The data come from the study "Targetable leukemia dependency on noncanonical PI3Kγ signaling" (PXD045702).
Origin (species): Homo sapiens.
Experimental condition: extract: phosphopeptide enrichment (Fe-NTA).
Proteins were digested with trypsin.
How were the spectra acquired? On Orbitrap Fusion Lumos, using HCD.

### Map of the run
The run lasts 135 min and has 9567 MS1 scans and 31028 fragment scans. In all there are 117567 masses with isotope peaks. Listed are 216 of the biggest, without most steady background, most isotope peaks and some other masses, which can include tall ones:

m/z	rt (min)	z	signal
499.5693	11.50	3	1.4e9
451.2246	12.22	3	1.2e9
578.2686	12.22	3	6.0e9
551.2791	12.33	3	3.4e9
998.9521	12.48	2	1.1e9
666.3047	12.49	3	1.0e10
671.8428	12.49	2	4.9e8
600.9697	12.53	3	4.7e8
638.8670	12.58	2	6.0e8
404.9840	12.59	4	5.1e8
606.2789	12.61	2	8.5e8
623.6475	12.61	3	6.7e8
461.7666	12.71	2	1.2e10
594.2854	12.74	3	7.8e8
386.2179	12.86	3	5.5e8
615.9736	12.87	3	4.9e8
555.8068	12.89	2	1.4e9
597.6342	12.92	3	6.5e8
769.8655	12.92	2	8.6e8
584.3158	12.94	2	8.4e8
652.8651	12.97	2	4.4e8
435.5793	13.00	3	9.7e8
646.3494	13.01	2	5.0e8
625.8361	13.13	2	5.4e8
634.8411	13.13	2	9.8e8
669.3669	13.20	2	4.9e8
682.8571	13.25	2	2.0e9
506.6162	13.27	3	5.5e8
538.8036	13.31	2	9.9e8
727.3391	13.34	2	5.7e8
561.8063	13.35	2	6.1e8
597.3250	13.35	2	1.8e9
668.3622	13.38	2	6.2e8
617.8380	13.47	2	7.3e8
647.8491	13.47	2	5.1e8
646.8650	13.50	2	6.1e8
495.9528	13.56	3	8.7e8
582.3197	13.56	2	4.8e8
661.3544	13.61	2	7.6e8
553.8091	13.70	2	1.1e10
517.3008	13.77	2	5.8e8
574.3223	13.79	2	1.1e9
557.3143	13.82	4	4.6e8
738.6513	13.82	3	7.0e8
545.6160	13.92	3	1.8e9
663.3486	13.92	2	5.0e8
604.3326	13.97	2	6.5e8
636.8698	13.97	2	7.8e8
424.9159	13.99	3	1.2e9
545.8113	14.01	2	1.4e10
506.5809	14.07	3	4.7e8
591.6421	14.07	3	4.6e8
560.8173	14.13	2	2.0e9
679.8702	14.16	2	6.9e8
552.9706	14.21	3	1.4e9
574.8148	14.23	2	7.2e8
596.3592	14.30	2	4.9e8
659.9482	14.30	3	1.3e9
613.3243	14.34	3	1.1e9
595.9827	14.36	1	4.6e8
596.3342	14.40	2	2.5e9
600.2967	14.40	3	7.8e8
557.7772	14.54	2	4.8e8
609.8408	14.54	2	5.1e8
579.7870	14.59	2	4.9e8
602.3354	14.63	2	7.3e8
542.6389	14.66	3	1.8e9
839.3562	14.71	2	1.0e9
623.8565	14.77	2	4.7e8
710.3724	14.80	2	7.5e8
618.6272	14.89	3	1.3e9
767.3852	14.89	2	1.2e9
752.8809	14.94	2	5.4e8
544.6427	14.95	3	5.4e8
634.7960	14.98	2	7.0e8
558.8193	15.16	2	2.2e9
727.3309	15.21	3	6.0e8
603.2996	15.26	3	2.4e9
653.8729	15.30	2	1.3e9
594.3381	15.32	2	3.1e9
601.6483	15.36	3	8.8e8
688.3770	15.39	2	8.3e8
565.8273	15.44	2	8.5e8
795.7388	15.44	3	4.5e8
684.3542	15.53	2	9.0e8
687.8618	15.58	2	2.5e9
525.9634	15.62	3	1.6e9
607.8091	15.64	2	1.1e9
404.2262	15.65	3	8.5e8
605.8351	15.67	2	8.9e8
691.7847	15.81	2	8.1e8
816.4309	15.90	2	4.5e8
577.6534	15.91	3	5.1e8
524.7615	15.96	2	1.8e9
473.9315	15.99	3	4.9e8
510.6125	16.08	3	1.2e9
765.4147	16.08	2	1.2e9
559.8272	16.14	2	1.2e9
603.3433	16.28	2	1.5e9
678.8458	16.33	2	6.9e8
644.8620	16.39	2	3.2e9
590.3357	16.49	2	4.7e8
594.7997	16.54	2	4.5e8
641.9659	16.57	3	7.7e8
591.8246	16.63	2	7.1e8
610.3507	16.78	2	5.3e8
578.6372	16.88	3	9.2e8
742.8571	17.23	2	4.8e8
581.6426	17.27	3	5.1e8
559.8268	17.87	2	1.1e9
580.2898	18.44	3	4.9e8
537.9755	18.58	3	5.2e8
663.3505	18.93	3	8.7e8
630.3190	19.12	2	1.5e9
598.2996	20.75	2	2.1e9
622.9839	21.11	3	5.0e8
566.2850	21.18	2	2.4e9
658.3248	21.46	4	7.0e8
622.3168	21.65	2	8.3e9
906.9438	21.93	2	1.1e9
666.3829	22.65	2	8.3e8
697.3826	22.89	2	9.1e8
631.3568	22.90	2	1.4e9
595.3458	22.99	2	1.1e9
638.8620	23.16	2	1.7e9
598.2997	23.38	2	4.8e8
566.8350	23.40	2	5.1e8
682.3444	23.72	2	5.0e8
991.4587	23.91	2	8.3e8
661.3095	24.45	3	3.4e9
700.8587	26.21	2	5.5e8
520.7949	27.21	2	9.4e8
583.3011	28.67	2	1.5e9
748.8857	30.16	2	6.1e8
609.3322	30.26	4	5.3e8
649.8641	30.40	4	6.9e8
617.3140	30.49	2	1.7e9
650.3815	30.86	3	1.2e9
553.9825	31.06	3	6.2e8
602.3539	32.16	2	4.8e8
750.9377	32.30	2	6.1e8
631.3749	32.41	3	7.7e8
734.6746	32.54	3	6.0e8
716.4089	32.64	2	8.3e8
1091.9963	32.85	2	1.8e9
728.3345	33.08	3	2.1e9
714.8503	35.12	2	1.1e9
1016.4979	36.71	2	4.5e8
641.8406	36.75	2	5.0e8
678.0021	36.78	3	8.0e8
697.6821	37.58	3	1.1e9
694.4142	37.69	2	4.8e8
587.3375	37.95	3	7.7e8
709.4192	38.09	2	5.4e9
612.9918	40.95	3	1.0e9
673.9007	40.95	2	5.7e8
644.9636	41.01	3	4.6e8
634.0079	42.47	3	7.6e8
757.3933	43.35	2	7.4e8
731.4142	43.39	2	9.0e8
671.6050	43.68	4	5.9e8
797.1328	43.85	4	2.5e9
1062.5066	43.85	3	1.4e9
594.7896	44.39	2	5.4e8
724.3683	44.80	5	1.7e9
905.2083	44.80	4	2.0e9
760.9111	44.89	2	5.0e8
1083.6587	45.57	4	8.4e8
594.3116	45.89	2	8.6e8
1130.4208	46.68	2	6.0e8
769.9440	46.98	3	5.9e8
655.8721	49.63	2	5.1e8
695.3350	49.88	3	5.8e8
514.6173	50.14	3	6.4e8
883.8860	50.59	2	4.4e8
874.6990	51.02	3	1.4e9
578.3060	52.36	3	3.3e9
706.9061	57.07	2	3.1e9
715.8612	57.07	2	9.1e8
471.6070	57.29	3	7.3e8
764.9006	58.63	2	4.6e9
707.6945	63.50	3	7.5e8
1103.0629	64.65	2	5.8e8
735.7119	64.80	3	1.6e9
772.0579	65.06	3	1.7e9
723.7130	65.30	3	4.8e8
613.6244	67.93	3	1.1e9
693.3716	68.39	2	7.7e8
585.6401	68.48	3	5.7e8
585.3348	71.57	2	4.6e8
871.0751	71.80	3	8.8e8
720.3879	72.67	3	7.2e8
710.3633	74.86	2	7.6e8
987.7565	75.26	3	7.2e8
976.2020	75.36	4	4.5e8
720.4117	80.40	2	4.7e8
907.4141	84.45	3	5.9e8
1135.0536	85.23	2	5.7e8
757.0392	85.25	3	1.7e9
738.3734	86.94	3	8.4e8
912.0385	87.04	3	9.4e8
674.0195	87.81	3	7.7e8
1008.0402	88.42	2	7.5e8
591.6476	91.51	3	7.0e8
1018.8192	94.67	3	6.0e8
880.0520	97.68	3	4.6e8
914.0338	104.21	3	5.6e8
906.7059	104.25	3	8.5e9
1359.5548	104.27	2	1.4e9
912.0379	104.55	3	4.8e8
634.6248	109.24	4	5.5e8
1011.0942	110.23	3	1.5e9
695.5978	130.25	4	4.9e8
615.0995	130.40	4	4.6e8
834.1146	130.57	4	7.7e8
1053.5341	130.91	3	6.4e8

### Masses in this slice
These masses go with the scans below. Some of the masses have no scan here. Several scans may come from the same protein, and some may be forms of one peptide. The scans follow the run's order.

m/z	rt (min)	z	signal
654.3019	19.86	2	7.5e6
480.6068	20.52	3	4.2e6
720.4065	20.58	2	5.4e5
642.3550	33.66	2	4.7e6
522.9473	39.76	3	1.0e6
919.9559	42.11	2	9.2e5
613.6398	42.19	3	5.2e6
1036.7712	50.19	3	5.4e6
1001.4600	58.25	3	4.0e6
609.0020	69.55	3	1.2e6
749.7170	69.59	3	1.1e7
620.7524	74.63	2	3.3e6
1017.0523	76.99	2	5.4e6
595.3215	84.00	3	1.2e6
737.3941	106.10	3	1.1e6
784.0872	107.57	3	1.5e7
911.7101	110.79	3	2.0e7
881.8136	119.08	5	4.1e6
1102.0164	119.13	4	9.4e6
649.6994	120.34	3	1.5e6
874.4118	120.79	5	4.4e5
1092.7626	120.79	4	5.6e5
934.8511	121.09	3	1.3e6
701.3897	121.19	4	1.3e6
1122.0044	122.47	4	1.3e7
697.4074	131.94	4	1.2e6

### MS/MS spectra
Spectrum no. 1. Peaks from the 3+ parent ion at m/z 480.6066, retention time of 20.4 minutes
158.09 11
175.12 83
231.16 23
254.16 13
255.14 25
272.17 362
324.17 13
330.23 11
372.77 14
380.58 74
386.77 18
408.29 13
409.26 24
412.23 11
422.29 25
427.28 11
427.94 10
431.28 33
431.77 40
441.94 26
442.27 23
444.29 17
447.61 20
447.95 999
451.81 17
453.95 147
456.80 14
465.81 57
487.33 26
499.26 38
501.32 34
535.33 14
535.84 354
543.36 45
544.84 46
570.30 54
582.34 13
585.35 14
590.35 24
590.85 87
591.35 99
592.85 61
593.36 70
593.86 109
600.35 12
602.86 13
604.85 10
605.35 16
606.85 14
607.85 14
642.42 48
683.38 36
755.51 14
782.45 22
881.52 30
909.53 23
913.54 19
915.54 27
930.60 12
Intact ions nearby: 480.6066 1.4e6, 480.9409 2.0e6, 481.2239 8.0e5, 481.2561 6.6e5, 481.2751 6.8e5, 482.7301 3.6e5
Match: (+304.21)-RVVLASAS(+79.97)PR
Chance of being right: 99%
From: Probable bifunctional dTTP/UTP pyrophosphatase/methyltransferase protein (ASMTL, O95671)
Ion assignments: y1-NH3 at 158.09 | y1 at 175.12 | b1²⁺ at 231.16 | y2-H2O at 254.16 | y2-NH3 at 255.14 | y2 at 272.17 | b3²⁺ at 330.23 | b4²⁺ at 386.77 | y4-H3PO4 at 412.23 | b5²⁺ at 422.29 | precursor-H3PO4³⁺ at 447.95 | b6-H2O²⁺ at 456.80 | b6²⁺ at 465.81 | y5-H3PO4 at 499.26 | b7²⁺ at 501.32 | b8-H3PO4²⁺ at 535.84 | b2-NH3 at 543.36 | y6-H3PO4 at 570.30 | b3-NH3 at 642.42 | y7-H3PO4 at 683.38 | b4-NH3 at 755.51 | y8-H3PO4 at 782.45 | y9-H3PO4 at 881.52 | b6 at 930.60

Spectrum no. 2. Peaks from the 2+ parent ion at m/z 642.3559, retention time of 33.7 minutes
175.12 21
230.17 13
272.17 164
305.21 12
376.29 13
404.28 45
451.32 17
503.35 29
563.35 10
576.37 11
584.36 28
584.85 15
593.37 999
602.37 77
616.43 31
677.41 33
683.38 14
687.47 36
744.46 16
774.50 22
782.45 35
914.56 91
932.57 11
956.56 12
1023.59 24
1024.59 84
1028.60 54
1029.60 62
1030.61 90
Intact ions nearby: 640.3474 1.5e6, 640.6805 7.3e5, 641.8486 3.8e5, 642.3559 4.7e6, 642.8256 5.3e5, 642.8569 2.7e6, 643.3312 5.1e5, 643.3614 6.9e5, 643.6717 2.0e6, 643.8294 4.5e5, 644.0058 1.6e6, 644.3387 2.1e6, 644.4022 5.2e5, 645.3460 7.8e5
Relative to scan 1, this peptide measures about 156.10 Da lighter. Shared peaks include scan 1's y1 and y2. Moved by the same mass: scan 1's b6 to 774.50 (b5 here).
Match: (+304.21)-VVLASAS(+79.97)PR
Chance of being right: 99%
From: Probable bifunctional dTTP/UTP pyrophosphatase/methyltransferase protein (ASMTL, O95671)
Ion assignments: y1 at 175.12 | y2 at 272.17 | intact tag at 305.21 | a1 at 376.29 | b1 at 404.28 | b2 at 503.35 | precursor-H3PO4²⁺ at 593.37 | b3 at 616.43 | y7-H3PO4 at 683.38 | b4 at 687.47 | b5 at 774.50 | y8-H3PO4 at 782.45 | b7-H3PO4 at 914.56

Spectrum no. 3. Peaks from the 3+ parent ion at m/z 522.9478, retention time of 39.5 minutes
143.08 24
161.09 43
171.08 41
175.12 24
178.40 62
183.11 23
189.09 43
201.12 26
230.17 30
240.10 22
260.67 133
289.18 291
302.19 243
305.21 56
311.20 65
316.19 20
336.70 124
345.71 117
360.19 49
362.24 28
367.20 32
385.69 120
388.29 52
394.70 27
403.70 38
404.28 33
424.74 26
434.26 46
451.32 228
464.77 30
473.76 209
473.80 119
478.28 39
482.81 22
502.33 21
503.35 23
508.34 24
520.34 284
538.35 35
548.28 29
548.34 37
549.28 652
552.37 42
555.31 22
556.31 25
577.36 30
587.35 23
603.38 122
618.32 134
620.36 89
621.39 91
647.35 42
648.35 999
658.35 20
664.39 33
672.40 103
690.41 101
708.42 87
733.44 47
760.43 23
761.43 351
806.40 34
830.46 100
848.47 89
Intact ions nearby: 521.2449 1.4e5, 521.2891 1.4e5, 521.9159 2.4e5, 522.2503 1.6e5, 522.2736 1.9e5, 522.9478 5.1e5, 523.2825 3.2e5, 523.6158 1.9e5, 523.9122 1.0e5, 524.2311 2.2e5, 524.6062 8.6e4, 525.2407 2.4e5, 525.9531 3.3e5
Match: (+304.21)-EDVLSTS(+79.97)K(+304.21)
Chance of being right: 99%
From: RecQ-like DNA helicase BLM (BLM, P54132)
Ion assignments: int. ST-CO at 161.09 | int. ST-H2O at 171.08 | int. LS-H2O at 183.11 | int. ST at 189.09 | int. LS at 201.12 | y2-H3PO4²⁺ at 260.67 | intact tag at 305.21 | y3-H3PO4²⁺ at 311.20 | y3²⁺ at 360.19 | y4-H2O²⁺ at 394.70 | y4²⁺ at 403.70 | b1 at 434.26 | y1 at 451.32 | y2-H3PO4 at 520.34 | b2 at 549.28 | y2 at 618.32 | a3 at 620.36 | y3-H3PO4 at 621.39 | b3 at 648.35 | y4-H3PO4 at 708.42 | a4 at 733.44 | b4 at 761.43 | y4 at 806.40 | b5-H2O at 830.46 | b5 at 848.47

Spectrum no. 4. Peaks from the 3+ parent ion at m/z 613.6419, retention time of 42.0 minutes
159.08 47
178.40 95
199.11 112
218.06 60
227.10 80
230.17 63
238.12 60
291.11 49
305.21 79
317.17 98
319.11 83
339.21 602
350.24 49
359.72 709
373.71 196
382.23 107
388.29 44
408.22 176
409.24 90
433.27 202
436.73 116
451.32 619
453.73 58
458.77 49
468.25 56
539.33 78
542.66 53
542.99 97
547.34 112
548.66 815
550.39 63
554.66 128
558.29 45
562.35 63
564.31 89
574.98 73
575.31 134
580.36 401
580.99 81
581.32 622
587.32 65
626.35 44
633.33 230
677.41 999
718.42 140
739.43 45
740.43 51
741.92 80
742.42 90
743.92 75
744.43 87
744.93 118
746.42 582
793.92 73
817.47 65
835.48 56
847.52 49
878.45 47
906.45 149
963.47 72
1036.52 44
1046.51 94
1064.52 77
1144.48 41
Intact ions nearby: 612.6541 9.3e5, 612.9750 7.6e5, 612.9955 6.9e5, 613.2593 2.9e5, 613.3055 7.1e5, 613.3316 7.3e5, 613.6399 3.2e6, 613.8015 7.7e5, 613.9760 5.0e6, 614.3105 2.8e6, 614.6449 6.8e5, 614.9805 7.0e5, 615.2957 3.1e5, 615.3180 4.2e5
Match: (+304.21)-QMS(+79.97)LC(+57.02)GTPEK(+304.21)
Chance of being right: 99%
From: Ubiquitin carboxyl-terminal hydrolase 24 (USP24, Q9UPU5)
Ion assignments: int. GT at 159.08 | int. TP at 199.11 | int. C(+57.02)G at 218.06 | int. PE at 227.10 | intact tag at 305.21 | int. C(+57.02)GT at 319.11 | y3²⁺ at 339.21 | y5-H2O²⁺ at 409.24 | b1 at 433.27 | y1 at 451.32 | y2-H2O at 562.35 | b2 at 564.31 | y2 at 580.36 | b3-H3PO4 at 633.33 | y3 at 677.41 | b4-H3PO4 at 746.42 | y5-H2O at 817.47 | y5 at 835.48 | b5-H3PO4 at 906.45 | b6-H3PO4 at 963.47 | b7-H3PO4 at 1064.52 | b7-H2O at 1144.48

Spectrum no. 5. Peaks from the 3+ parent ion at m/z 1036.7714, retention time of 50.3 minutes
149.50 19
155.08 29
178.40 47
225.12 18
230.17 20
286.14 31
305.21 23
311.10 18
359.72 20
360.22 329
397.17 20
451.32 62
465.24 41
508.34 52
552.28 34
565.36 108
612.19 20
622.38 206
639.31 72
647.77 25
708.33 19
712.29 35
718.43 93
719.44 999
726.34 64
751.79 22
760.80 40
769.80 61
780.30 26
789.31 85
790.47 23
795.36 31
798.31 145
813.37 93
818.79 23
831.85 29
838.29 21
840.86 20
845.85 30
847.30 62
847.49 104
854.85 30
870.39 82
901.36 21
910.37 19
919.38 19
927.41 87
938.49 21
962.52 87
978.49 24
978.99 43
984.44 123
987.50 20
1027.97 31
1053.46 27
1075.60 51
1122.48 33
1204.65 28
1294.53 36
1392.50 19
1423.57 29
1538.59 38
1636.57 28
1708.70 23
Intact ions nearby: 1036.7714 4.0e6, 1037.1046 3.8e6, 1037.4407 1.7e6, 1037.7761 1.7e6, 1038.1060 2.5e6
Match: (+304.21)-C(+57.02)SSSSGGGS(+79.97)S(+79.97)GDEDGLELDGAPGGGK(+304.21)
Chance of being right: 99%
From: Protein RCC2 (RCC2, Q9P258)
Ion assignments: int. PG at 155.08 | int. DGL at 286.14 | intact tag at 305.21 | y5²⁺ at 360.22 | y1 at 451.32 | b1 at 465.24 | y2 at 508.34 | b2 at 552.28 | y3 at 565.36 | y4 at 622.38 | b3 at 639.31 | b4-H2O at 708.33 | y5 at 719.44 | b4 at 726.34 | y6 at 790.47 | b5-H2O at 795.36 | b5 at 813.37 | y7 at 847.49 | b6 at 870.39 | b7 at 927.41 | y8 at 962.52 | b8 at 984.44 | b9-H3PO4 at 1053.46 | y9 at 1075.60 | y10 at 1204.65 | b12-H3PO4 at 1392.50 | b14-H3PO4 at 1636.57

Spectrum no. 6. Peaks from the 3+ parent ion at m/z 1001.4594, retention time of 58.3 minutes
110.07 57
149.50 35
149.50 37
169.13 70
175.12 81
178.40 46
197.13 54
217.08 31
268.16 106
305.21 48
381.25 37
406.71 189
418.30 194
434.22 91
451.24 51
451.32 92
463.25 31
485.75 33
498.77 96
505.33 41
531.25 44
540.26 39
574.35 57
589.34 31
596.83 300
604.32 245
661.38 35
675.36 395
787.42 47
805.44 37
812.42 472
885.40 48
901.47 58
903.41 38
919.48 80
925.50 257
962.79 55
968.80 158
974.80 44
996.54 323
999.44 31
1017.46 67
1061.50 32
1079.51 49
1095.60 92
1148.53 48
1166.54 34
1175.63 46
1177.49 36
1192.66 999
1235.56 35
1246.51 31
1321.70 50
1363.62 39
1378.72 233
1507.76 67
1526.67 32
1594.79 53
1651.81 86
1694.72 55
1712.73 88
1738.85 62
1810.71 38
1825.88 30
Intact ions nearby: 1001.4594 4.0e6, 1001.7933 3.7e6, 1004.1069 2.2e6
Match: (+304.21)-LSS(+79.97)SGSNC(+57.02)SSGSEGEPVALHAGIC(+57.02)VR
Chance of being right: 65%
Other candidates: (+304.21)-LSSS(+79.97)GSNC(+57.02)SSGSEGEPVALHAGIC(+57.02)VR (prob. 30%)
From: Ubiquitin carboxyl-terminal hydrolase 24 (USP24, Q9UPU5)
Ion assignments (best match): H immonium at 110.07 | int. PV-CO at 169.13 | y1 at 175.12 | int. PV at 197.13 | int. SE at 217.08 | int. PVA at 268.16 | intact tag at 305.21 | int. PVAL at 381.25 | y7²⁺ at 406.71 | b1 at 418.30 | y3 at 434.22 | y8²⁺ at 463.25 | y9²⁺ at 498.77 | b2 at 505.33 | b3-H3PO4 at 574.35 | int. PVALHA at 589.34 | y11²⁺ at 596.83 | y5 at 604.32 | b4-H3PO4 at 661.38 | y6 at 675.36 | b6-H3PO4 at 805.44 | y7 at 812.42 | b6-H2O at 885.40 | b6 at 903.41 | b7-H3PO4 at 919.48 | y8 at 925.50 | precursor-H3PO4³⁺ at 968.80 | y9 at 996.54 | b7-H2O at 999.44 | b7 at 1017.46 | b8-H3PO4 at 1079.51 | y10 at 1095.60 | b9-H3PO4 at 1166.54 | y11-NH3 at 1175.63 | b8 at 1177.49 | y11 at 1192.66 | b9-H2O at 1246.51 | y12 at 1321.70 | y13 at 1378.72 | y14 at 1507.76 | b13-H3PO4 at 1526.67 | y15 at 1594.79 | y16 at 1651.81 | b15-H3PO4 at 1712.73 | y17 at 1738.85 | b15 at 1810.71 | y18 at 1825.88

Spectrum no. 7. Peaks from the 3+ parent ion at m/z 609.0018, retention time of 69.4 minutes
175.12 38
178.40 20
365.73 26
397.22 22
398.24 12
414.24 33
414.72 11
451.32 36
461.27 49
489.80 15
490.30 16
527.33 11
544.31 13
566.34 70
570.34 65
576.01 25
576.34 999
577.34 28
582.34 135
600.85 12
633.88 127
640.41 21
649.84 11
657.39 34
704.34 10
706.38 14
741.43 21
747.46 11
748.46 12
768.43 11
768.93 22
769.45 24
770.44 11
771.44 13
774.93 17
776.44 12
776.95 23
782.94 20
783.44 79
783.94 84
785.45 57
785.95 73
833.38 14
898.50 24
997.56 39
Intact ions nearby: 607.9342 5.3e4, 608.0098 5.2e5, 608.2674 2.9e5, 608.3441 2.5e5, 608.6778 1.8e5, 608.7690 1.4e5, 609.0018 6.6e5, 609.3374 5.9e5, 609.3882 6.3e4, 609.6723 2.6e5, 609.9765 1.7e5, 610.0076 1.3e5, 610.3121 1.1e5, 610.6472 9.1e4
Match: (+304.21)-SS(+79.97)IRVEEIIPAAR
Chance of being right: 75%
Other candidates: (+304.21)-S(+79.97)SIRVEEIIPAAR (prob. 25%)
From: Ubiquitin carboxyl-terminal hydrolase 24 (USP24, Q9UPU5)
Ion assignments (best match): y1 at 175.12 | b4-H3PO4²⁺ at 365.73 | y4-NH3 at 397.22 | y4 at 414.24 | b4²⁺ at 414.72 | b2-H3PO4 at 461.27 | y5 at 527.33 | b7-H3PO4²⁺ at 544.31 | precursor-H3PO4³⁺ at 576.34 | y10²⁺ at 577.34 | b8-H3PO4²⁺ at 600.85 | y11²⁺ at 633.88 | y6 at 640.41 | b8²⁺ at 649.84 | b9-H3PO4²⁺ at 657.39 | b9²⁺ at 706.38 | b11-H3PO4²⁺ at 741.43 | y7 at 769.45 | b12-H3PO4²⁺ at 776.95 | y8 at 898.50 | y9 at 997.56

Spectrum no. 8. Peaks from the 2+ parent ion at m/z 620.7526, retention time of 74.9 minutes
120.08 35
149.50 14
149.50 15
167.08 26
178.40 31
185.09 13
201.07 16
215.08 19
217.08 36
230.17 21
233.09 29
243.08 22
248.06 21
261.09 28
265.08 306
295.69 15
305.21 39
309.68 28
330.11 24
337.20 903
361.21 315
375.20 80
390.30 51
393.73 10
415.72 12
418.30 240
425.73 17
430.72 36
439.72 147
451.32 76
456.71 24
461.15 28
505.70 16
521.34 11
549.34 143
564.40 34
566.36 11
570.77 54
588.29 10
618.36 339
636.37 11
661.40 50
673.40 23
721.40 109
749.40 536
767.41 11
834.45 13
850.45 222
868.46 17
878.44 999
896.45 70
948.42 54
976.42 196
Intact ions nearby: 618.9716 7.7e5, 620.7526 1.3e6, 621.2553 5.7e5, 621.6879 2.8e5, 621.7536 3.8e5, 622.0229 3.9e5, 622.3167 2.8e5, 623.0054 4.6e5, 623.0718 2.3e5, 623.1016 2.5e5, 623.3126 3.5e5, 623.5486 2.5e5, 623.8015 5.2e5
Match: (+304.21)-LMS(+79.97)MEMD
Chance of being right: 99%
From: Prostaglandin F2 receptor negative regulator (PTGFRN, Q9P2B2)
Ion assignments: int. ME-CO at 233.09 | int. ME-H2O at 243.08 | int. ME at 261.09 | y2 at 265.08 | intact tag at 305.21 | a1 at 390.30 | b1 at 418.30 | a2 at 521.34 | b2 at 549.34 | b3-H3PO4 at 618.36 | b4-H3PO4 at 749.40 | b5-H3PO4 at 878.44 | a5 at 948.42 | b5 at 976.42

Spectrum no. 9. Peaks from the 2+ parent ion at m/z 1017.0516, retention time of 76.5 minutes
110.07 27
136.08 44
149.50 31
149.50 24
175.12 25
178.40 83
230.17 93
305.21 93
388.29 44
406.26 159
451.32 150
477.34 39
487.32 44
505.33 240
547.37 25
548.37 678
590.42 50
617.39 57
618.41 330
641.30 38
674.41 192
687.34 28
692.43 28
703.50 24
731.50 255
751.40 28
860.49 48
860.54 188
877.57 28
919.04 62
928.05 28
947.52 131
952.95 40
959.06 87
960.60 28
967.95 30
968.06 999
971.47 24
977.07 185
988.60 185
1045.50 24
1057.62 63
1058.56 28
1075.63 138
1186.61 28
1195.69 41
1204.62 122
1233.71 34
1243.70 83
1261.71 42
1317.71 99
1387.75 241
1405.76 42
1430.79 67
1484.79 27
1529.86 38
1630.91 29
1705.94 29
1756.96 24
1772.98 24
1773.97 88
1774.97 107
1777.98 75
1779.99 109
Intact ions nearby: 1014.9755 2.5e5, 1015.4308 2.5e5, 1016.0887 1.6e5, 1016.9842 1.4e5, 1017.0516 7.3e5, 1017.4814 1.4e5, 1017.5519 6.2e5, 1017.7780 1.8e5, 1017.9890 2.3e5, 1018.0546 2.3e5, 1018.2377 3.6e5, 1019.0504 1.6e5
Match: (+304.21)-TVIIEQSWGS(+79.97)PK(+304.21)
Chance of being right: 99%
From: 60 kDa heat shock protein, mitochondrial (HSPD1, P10809)
Ion assignments: intact tag at 305.21 | b1 at 406.26 | y1 at 451.32 | a2 at 477.34 | b2-H2O at 487.32 | b2 at 505.33 | y2 at 548.37 | a3 at 590.42 | y3-H3PO4 at 617.39 | b3 at 618.41 | y4-H3PO4 at 674.41 | a4 at 703.50 | b4 at 731.50 | y5-H3PO4 at 860.49 | b5 at 860.54 | y6-H3PO4 at 947.52 | a6 at 960.60 | precursor-H3PO4²⁺ at 968.06 | b6 at 988.60 | y6 at 1045.50 | b7-H2O at 1057.62 | b7 at 1075.63 | y8-H3PO4 at 1204.62 | a8 at 1233.71 | b8-H2O at 1243.70 | b8 at 1261.71 | y9-H3PO4 at 1317.71 | b10-H3PO4 at 1387.75 | y10-H3PO4 at 1430.79 | b11-H3PO4 at 1484.79 | y11-H3PO4 at 1529.86

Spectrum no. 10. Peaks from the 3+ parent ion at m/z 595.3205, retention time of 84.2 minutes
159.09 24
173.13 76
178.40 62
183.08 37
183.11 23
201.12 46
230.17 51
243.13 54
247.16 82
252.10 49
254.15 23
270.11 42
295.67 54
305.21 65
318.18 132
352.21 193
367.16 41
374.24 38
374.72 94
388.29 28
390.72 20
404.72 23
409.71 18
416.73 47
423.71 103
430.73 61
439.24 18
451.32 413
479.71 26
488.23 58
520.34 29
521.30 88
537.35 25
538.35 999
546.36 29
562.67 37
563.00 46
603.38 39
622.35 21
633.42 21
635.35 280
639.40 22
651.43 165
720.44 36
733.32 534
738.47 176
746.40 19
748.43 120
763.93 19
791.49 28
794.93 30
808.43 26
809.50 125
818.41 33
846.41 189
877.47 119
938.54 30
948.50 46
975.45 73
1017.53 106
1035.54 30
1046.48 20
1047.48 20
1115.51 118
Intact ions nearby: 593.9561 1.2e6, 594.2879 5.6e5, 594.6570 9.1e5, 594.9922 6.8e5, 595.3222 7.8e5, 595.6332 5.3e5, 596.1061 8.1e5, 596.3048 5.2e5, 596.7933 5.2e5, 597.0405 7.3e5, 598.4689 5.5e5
Match: (+304.21)-S(+79.97)FNLEASLSK(+304.21)
Chance of being right: 99%
From: Vacuolar protein sorting-associated protein 8 homolog (VPS8, Q8N3P4)
Ion assignments: int. SL-CO at 173.13 | int. SL-H2O at 183.11 | int. SL at 201.12 | int. LE at 243.13 | intact tag at 305.21 | y1 at 451.32 | y2-H2O at 520.34 | b2-H3PO4 at 521.30 | y2 at 538.35 | y3-H2O at 633.42 | b3-H3PO4 at 635.35 | y3 at 651.43 | b3 at 733.32 | y4 at 738.47 | b4-H3PO4 at 748.43 | y5-H2O at 791.49 | y5 at 809.50 | a4 at 818.41 | b4 at 846.41 | b5-H3PO4 at 877.47 | y6 at 938.54 | b6-H3PO4 at 948.50 | b5 at 975.45 | b7-H3PO4 at 1035.54 | b6 at 1046.48 | b6 iso1 at 1047.48 | b7-H2O at 1115.51

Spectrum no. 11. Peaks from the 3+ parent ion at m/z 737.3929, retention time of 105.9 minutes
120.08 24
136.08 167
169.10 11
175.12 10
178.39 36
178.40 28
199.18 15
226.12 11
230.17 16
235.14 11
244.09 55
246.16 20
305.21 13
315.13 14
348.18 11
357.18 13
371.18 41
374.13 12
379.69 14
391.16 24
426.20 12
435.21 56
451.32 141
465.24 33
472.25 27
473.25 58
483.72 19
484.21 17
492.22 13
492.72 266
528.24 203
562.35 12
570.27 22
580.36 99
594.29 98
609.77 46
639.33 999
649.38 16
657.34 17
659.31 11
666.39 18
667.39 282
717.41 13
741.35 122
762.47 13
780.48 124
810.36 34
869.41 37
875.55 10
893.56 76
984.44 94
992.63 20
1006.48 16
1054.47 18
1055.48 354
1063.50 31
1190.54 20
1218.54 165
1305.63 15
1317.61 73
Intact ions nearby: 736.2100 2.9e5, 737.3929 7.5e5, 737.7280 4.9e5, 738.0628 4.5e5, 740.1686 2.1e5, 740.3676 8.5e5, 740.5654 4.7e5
Match: (+304.21)-C(+57.02)EFQDAYVLLSEK(+304.21)
Chance of being right: 99%
From: 60 kDa heat shock protein, mitochondrial (HSPD1, P10809)
Ion assignments: F immonium at 120.08 | Y immonium at 136.08 | int. QD at 244.09 | intact tag at 305.21 | int. QDA at 315.13 | int. FQD at 391.16 | y1 at 451.32 | b1 at 465.24 | y2-H2O at 562.35 | y2 at 580.36 | b2 at 594.29 | y3-H2O at 649.38 | y3 at 667.39 | b3 at 741.35 | y4-H2O at 762.47 | y4 at 780.48 | b4 at 869.41 | y5-H2O at 875.55 | y5 at 893.56 | b5 at 984.44 | y6 at 992.63 | b6 at 1055.48 | a7 at 1190.54 | b7 at 1218.54 | b8 at 1317.61

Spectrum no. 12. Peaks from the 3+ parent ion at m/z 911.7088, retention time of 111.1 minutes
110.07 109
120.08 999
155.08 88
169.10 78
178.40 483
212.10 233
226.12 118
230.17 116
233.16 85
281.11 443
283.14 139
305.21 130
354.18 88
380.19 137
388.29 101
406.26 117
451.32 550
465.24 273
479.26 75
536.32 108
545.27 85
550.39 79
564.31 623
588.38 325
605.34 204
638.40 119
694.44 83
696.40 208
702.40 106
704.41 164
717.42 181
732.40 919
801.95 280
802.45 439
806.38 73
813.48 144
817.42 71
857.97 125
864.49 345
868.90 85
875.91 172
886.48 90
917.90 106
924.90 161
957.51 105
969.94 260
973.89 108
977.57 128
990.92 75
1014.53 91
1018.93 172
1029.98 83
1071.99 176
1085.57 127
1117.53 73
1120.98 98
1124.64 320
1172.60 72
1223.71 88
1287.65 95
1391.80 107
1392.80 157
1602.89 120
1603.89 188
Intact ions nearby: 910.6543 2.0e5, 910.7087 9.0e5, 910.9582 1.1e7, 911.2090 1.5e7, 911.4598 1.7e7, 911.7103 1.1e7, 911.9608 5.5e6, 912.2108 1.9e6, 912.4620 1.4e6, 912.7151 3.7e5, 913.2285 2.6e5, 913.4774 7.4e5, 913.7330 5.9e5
Match: unknown

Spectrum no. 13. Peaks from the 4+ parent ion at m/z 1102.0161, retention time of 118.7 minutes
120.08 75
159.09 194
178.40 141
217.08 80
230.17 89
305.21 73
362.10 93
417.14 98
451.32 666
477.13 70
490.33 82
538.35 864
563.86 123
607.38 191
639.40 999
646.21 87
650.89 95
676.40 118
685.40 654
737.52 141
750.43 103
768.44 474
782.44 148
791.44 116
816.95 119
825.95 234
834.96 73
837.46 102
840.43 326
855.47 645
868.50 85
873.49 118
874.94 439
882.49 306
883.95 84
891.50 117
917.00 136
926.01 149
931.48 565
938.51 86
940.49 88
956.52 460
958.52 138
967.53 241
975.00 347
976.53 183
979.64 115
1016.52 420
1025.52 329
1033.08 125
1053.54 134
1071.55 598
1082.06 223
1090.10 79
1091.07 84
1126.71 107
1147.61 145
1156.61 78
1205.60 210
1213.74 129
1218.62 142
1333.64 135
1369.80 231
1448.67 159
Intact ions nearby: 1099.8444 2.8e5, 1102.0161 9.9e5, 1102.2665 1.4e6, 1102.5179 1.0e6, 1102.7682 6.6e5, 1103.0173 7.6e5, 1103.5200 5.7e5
Match: (+304.21)-K(+304.21)LEFSSS(+79.97)PDSLSTINDWDDMDDFDTSETSK(+304.21)
Chance of being right: 95%
From: RecQ-like DNA helicase BLM (BLM, P54132)
Ion assignments: F immonium at 120.08 | W immonium at 159.09 | int. DT at 217.08 | intact tag at 305.21 | int. DDM at 362.10 | int. DWD at 417.14 | y1 at 451.32 | int. DDMD at 477.13 | b3²⁺ at 490.33 | y2 at 538.35 | b4²⁺ at 563.86 | b5²⁺ at 607.38 | y3 at 639.40 | b6²⁺ at 650.89 | b7-H3PO4²⁺ at 685.40 | b1 at 737.52 | y4-H2O at 750.43 | y4 at 768.44 | b9-H3PO4²⁺ at 791.44 | b10-H3PO4²⁺ at 834.96 | y5-H2O at 837.46 | b9²⁺ at 840.43 | y5 at 855.47 | b10-H2O²⁺ at 874.94 | b10²⁺ at 883.95 | b11-H3PO4²⁺ at 891.50 | b11-H2O²⁺ at 931.48 | y6-H2O at 938.51 | b11²⁺ at 940.49 | y6 at 956.52 | b12-H2O²⁺ at 975.00 | b3 at 979.64 | b13-H2O²⁺ at 1025.52 | y7-H2O at 1053.54 | y7 at 1071.55 | b14-H2O²⁺ at 1082.06 | b14²⁺ at 1091.07 | b4 at 1126.71 | b16-H3PO4²⁺ at 1156.61 | b16²⁺ at 1205.60 | b5 at 1213.74 | y8 at 1218.62 | y9 at 1333.64 | b7-H3PO4 at 1369.80 | y10 at 1448.67

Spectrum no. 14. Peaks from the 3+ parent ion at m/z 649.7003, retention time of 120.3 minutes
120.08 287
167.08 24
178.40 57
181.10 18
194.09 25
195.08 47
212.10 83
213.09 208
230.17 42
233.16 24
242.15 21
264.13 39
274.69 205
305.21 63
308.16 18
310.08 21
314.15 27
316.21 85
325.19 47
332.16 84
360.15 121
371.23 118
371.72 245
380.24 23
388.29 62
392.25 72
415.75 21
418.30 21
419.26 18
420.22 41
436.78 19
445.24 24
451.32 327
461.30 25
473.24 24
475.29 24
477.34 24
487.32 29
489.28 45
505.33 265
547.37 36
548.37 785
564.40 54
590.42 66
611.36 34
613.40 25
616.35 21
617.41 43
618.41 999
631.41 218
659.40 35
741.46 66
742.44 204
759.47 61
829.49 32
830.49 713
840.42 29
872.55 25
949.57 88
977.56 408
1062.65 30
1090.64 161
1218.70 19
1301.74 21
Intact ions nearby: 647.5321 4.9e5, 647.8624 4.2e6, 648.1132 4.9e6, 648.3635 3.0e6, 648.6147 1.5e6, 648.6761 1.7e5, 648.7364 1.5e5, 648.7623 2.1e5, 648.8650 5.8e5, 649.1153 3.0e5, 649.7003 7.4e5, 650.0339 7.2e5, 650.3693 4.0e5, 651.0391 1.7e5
Match: (+304.21)-SLLPDFLQT(+79.97)PK(+304.21)
Chance of being right: 99%
From: RecQ-like DNA helicase BLM (BLM, P54132)
Ion assignments: F immonium at 120.08 | int. PD at 213.09 | int. LQ at 242.15 | y2²⁺ at 274.69 | intact tag at 305.21 | int. QT(+79.97) at 310.08 | y3-H3PO4²⁺ at 316.21 | int. PDF at 360.15 | y4-H3PO4²⁺ at 380.24 | b1 at 392.25 | y4-H2O²⁺ at 420.22 | y5-H3PO4²⁺ at 436.78 | y1 at 451.32 | int. LPDF at 473.24 | a2 at 477.34 | b2-H2O at 487.32 | b2 at 505.33 | y2 at 548.37 | a3 at 590.42 | y8-H3PO4²⁺ at 616.35 | b3 at 618.41 | y3-H3PO4 at 631.41 | y4-H3PO4 at 759.47 | b5 at 830.49 | y4-NH3 at 840.42 | y5-H3PO4 at 872.55 | a6 at 949.57 | b6 at 977.56 | a7 at 1062.65 | b7 at 1090.64 | b8 at 1218.70 | b9-H3PO4 at 1301.74

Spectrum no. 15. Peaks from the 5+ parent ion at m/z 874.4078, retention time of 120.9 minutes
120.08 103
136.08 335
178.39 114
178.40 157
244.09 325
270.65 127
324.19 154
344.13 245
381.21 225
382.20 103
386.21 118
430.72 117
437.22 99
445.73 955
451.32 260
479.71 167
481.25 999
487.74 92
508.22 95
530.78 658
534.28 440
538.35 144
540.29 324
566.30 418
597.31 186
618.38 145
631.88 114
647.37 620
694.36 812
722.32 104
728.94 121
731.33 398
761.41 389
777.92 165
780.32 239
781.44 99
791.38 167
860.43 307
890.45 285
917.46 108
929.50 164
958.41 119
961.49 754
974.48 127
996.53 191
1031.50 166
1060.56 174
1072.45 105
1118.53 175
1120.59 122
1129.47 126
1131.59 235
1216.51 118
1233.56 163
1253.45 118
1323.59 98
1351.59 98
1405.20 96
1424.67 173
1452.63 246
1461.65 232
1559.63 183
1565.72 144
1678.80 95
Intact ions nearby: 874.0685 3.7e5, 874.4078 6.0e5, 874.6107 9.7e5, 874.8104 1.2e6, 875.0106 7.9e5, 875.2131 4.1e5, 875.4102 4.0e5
Match: (+304.21)-NDINEAVALLTNERPGLDYGGYEPMDSGGGPS(+79.97)PGPGGGPR
Chance of being right: 99%
From: Ubiquitin carboxyl-terminal hydrolase 24 (USP24, Q9UPU5)
Ion assignments: Y immonium at 136.08 | int. NE at 244.09 | y6²⁺ at 270.65 | int. PMD at 344.13 | y9-H3PO4²⁺ at 382.20 | y4 at 386.21 | y10-H3PO4²⁺ at 430.72 | y10²⁺ at 479.71 | y12-H3PO4²⁺ at 487.74 | y11²⁺ at 508.22 | b2 at 534.28 | y6 at 540.29 | y7 at 597.31 | b3 at 647.37 | y8 at 694.36 | y17-H3PO4²⁺ at 731.33 | b4 at 761.41 | y17²⁺ at 780.32 | y10-H3PO4 at 860.43 | b5 at 890.45 | y11-H3PO4 at 917.46 | b14²⁺ at 929.50 | y10 at 958.41 | b6 at 961.49 | y12-H3PO4 at 974.48 | y13-H3PO4 at 1031.50 | b7 at 1060.56 | y12 at 1072.45 | y14-H3PO4 at 1118.53 | b18²⁺ at 1120.59 | y13 at 1129.47 | b8 at 1131.59 | y14 at 1216.51 | y15-H3PO4 at 1233.56 | b23²⁺ at 1405.20 | y17-H3PO4 at 1461.65 | y17 at 1559.63

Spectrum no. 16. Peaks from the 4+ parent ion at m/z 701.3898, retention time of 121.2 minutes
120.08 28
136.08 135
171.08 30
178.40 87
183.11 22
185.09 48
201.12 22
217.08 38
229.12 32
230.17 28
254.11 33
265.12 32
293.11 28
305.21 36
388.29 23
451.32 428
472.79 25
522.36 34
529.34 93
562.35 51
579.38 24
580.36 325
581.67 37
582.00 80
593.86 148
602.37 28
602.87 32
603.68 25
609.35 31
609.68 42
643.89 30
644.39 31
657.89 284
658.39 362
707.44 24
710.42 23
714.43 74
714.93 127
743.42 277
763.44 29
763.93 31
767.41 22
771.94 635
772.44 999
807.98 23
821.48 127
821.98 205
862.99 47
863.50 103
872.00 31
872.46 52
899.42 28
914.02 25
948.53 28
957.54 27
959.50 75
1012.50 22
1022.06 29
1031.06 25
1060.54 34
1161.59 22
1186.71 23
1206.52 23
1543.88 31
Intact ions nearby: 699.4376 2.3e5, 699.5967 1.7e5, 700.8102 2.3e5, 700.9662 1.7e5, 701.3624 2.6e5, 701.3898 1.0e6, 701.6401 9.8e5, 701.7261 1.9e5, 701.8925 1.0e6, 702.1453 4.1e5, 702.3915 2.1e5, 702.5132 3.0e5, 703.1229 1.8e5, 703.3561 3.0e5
Match: (+304.21)-RIQEIIEQLDVTTSEYEK(+304.21)
Chance of being right: 99%
From: 60 kDa heat shock protein, mitochondrial (HSPD1, P10809)
Ion assignments: Y immonium at 136.08 | int. VT-H2O at 183.11 | int. VT at 201.12 | int. SE at 217.08 | int. LD at 229.12 | int. EY-CO at 265.12 | int. EY at 293.11 | intact tag at 305.21 | y1 at 451.32 | b5²⁺ at 472.79 | b6²⁺ at 529.34 | y2-H2O at 562.35 | y2 at 580.36 | b7²⁺ at 593.86 | b8²⁺ at 657.89 | b8²⁺ iso1 at 658.39 | b9²⁺ at 714.43 | b9²⁺ iso1 at 714.93 | y3 at 743.42 | b10-NH3²⁺ at 763.44 | b10-NH3²⁺ iso1 at 763.93 | b10²⁺ at 771.94 | b10²⁺ iso1 at 772.44 | b11²⁺ at 821.48 | b11²⁺ iso1 at 821.98 | b12-H2O²⁺ at 862.99 | b12²⁺ at 872.00 | y4 at 872.46 | y5 at 959.50 | y6 at 1060.54 | y7 at 1161.59 | b7 at 1186.71

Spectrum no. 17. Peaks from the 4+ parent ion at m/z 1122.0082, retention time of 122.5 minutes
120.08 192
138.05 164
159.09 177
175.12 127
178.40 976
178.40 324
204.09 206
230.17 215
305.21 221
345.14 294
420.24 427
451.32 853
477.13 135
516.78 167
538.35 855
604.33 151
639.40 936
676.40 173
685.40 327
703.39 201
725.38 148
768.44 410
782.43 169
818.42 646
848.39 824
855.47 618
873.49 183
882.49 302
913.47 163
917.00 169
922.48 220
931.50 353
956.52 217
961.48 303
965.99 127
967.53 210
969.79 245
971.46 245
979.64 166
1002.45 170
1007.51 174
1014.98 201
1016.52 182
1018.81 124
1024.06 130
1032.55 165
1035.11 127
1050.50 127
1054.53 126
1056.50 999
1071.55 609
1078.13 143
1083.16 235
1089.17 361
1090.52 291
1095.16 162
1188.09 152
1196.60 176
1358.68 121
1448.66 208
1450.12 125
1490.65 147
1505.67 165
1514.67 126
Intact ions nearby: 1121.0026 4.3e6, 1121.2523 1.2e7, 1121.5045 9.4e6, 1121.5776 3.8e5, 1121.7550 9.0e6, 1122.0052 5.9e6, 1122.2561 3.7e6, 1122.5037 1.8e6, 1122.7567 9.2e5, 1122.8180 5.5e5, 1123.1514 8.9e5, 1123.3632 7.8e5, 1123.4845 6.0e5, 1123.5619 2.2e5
Match: (+304.21)-K(+304.21)LEFS(+79.97)SS(+79.97)PDSLSTINDWDDMDDFDTSETSK(+304.21)
Chance of being right: 20%
Other candidates: (+304.21)-K(+304.21)LEFSSS(+79.97)PDS(+79.97)LSTINDWDDMDDFDTSETSK(+304.21) (prob. 15%); (+304.21)-K(+304.21)LEFSS(+79.97)S(+79.97)PDSLSTINDWDDMDDFDTSETSK(+304.21) (prob. 15%); (+304.21)-K(+304.21)LEFSSS(+79.97)PDSLS(+79.97)TINDWDDMDDFDTSETSK(+304.21) (prob. 10%); other (prob. 40%)
From: RecQ-like DNA helicase BLM (BLM, P54132), if the peptide is right
Ion assignments (best match): F immonium at 120.08 | W immonium at 159.09 | intact tag at 305.21 | y1 at 451.32 | int. DDMD at 477.13 | y2 at 538.35 | y3 at 639.40 | b7-H3PO4²⁺ at 725.38 | y4 at 768.44 | y5 at 855.47 | y6 at 956.52 | b11-H2O²⁺ at 971.46 | b3 at 979.64 | b12-H2O²⁺ at 1014.98 | y7-NH3 at 1054.53 | y7 at 1071.55 | b16-H3PO4²⁺ at 1196.60 | y10 at 1448.66

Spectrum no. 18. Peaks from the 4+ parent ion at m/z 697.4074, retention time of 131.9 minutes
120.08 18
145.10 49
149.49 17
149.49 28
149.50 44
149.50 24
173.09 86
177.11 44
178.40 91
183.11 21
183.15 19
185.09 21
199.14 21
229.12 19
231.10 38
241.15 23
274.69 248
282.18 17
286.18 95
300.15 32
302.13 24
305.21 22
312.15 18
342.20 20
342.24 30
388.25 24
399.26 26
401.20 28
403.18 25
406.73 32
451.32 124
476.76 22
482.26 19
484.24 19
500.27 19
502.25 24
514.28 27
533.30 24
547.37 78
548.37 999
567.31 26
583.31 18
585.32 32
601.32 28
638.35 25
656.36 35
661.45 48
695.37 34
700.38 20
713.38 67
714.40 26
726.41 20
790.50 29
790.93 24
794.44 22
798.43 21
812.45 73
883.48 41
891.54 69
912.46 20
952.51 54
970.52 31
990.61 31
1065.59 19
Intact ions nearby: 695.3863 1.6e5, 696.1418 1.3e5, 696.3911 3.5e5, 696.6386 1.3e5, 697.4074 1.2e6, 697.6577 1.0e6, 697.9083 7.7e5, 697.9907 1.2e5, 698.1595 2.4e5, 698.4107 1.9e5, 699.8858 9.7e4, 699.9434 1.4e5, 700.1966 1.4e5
Match: TALLDAAGVASLLTTAEVVVTEIPK(+304.21)
Chance of being right: 99%
From: 60 kDa heat shock protein, mitochondrial (HSPD1, P10809)
Ion assignments: a2 at 145.10 | b2 at 173.09 | int. VV at 199.14 | int. LD at 229.12 | int. TE at 231.10 | y2²⁺ at 274.69 | b3 at 286.18 | int. LDA at 300.15 | int. TAE at 302.13 | intact tag at 305.21 | int. LLD at 342.20 | b4 at 399.26 | int. TAEV at 401.20 | int. TTAE at 403.18 | y1 at 451.32 | b5 at 514.28 | y2 at 548.37 | b6-H2O at 567.31 | b6 at 585.32 | b7-H2O at 638.35 | b7 at 656.36 | y3 at 661.45 | b8-H2O at 695.37 | b8 at 713.38 | y4 at 790.50 | b9-H2O at 794.44 | b9 at 812.45 | b10 at 883.48 | y5 at 891.54 | b11-H2O at 952.51 | b11 at 970.52 | y6 at 990.61 | b12-H2O at 1065.59

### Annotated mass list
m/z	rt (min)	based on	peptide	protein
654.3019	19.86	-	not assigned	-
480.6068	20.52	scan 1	(+304.21)-RVVLASAS(+79.97)PR	ASMTL
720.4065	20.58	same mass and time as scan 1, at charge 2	(+304.21)-RVVLASAS(+79.97)PR	ASMTL
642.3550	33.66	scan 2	(+304.21)-VVLASAS(+79.97)PR	ASMTL
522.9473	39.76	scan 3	(+304.21)-EDVLSTS(+79.97)K(+304.21)	BLM
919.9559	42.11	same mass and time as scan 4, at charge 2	(+304.21)-QMS(+79.97)LC(+57.02)GTPEK(+304.21)	USP24
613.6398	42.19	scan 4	(+304.21)-QMS(+79.97)LC(+57.02)GTPEK(+304.21)	USP24
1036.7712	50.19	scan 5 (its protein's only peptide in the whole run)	(+304.21)-C(+57.02)SSSSGGGS(+79.97)S(+79.97)GDEDGLELDGAPGGGK(+304.21)	RCC2 (rests on one peptide)
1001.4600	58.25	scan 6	(+304.21)-LSS(+79.97)SGSNC(+57.02)SSGSEGEPVALHAGIC(+57.02)VR (site uncertain)	USP24
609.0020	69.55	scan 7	(+304.21)-SS(+79.97)IRVEEIIPAAR (site uncertain)	USP24
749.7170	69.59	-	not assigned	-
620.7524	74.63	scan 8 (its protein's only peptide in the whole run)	(+304.21)-LMS(+79.97)MEMD	PTGFRN (rests on one peptide)
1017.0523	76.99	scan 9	(+304.21)-TVIIEQSWGS(+79.97)PK(+304.21)	HSPD1
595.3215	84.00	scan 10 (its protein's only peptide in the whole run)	(+304.21)-S(+79.97)FNLEASLSK(+304.21)	VPS8 (rests on one peptide)
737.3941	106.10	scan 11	(+304.21)-C(+57.02)EFQDAYVLLSEK(+304.21)	HSPD1
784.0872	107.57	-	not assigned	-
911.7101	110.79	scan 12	not assigned	-
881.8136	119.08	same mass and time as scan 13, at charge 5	(+304.21)-K(+304.21)LEFSSS(+79.97)PDSLSTINDWDDMDDFDTSETSK(+304.21)	BLM
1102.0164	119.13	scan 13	(+304.21)-K(+304.21)LEFSSS(+79.97)PDSLSTINDWDDMDDFDTSETSK(+304.21)	BLM
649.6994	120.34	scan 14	(+304.21)-SLLPDFLQT(+79.97)PK(+304.21)	BLM
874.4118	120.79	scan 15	(+304.21)-NDINEAVALLTNERPGLDYGGYEPMDSGGGPS(+79.97)PGPGGGPR	USP24
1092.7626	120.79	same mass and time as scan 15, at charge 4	(+304.21)-NDINEAVALLTNERPGLDYGGYEPMDSGGGPS(+79.97)PGPGGGPR	USP24
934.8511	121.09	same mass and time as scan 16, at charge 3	(+304.21)-RIQEIIEQLDVTTSEYEK(+304.21)	HSPD1
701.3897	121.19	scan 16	(+304.21)-RIQEIIEQLDVTTSEYEK(+304.21)	HSPD1
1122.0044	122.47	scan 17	(+304.21)-K(+304.21)LEFS(+79.97)SS(+79.97)PDSLSTINDWDDMDDFDTSETSK(+304.21) (only a guess)	BLM, if the peptide is right
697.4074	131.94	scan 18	TALLDAAGVASLLTTAEVVVTEIPK(+304.21)	HSPD1

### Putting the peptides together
- Scans 1 and 2: 2 peptides of Probable bifunctional dTTP/UTP pyrophosphatase/methyltransferase protein (ASMTL, O95671). These scans cover residues 14-23 of its 621 residues.
- Scans 3, 13 and 14: 3 peptides of RecQ-like DNA helicase BLM (BLM, P54132). These scans cover residues 106-116, 138-167 and 332-339 of its 1417 residues. Scan 17 may belong here too.
- Scans 4, 6, 7 and 15: 4 peptides of Ubiquitin carboxyl-terminal hydrolase 24 (USP24, Q9UPU5). These scans cover residues 32-71, 1283-1292, 1304-1316 and 1370-1395 of its 2620 residues.
- Scans 9, 11, 16 and 18: 4 peptides of 60 kDa heat shock protein, mitochondrial (HSPD1, P10809). These scans cover residues 61-72, 237-249, 370-387 and 527-551 of its 573 residues.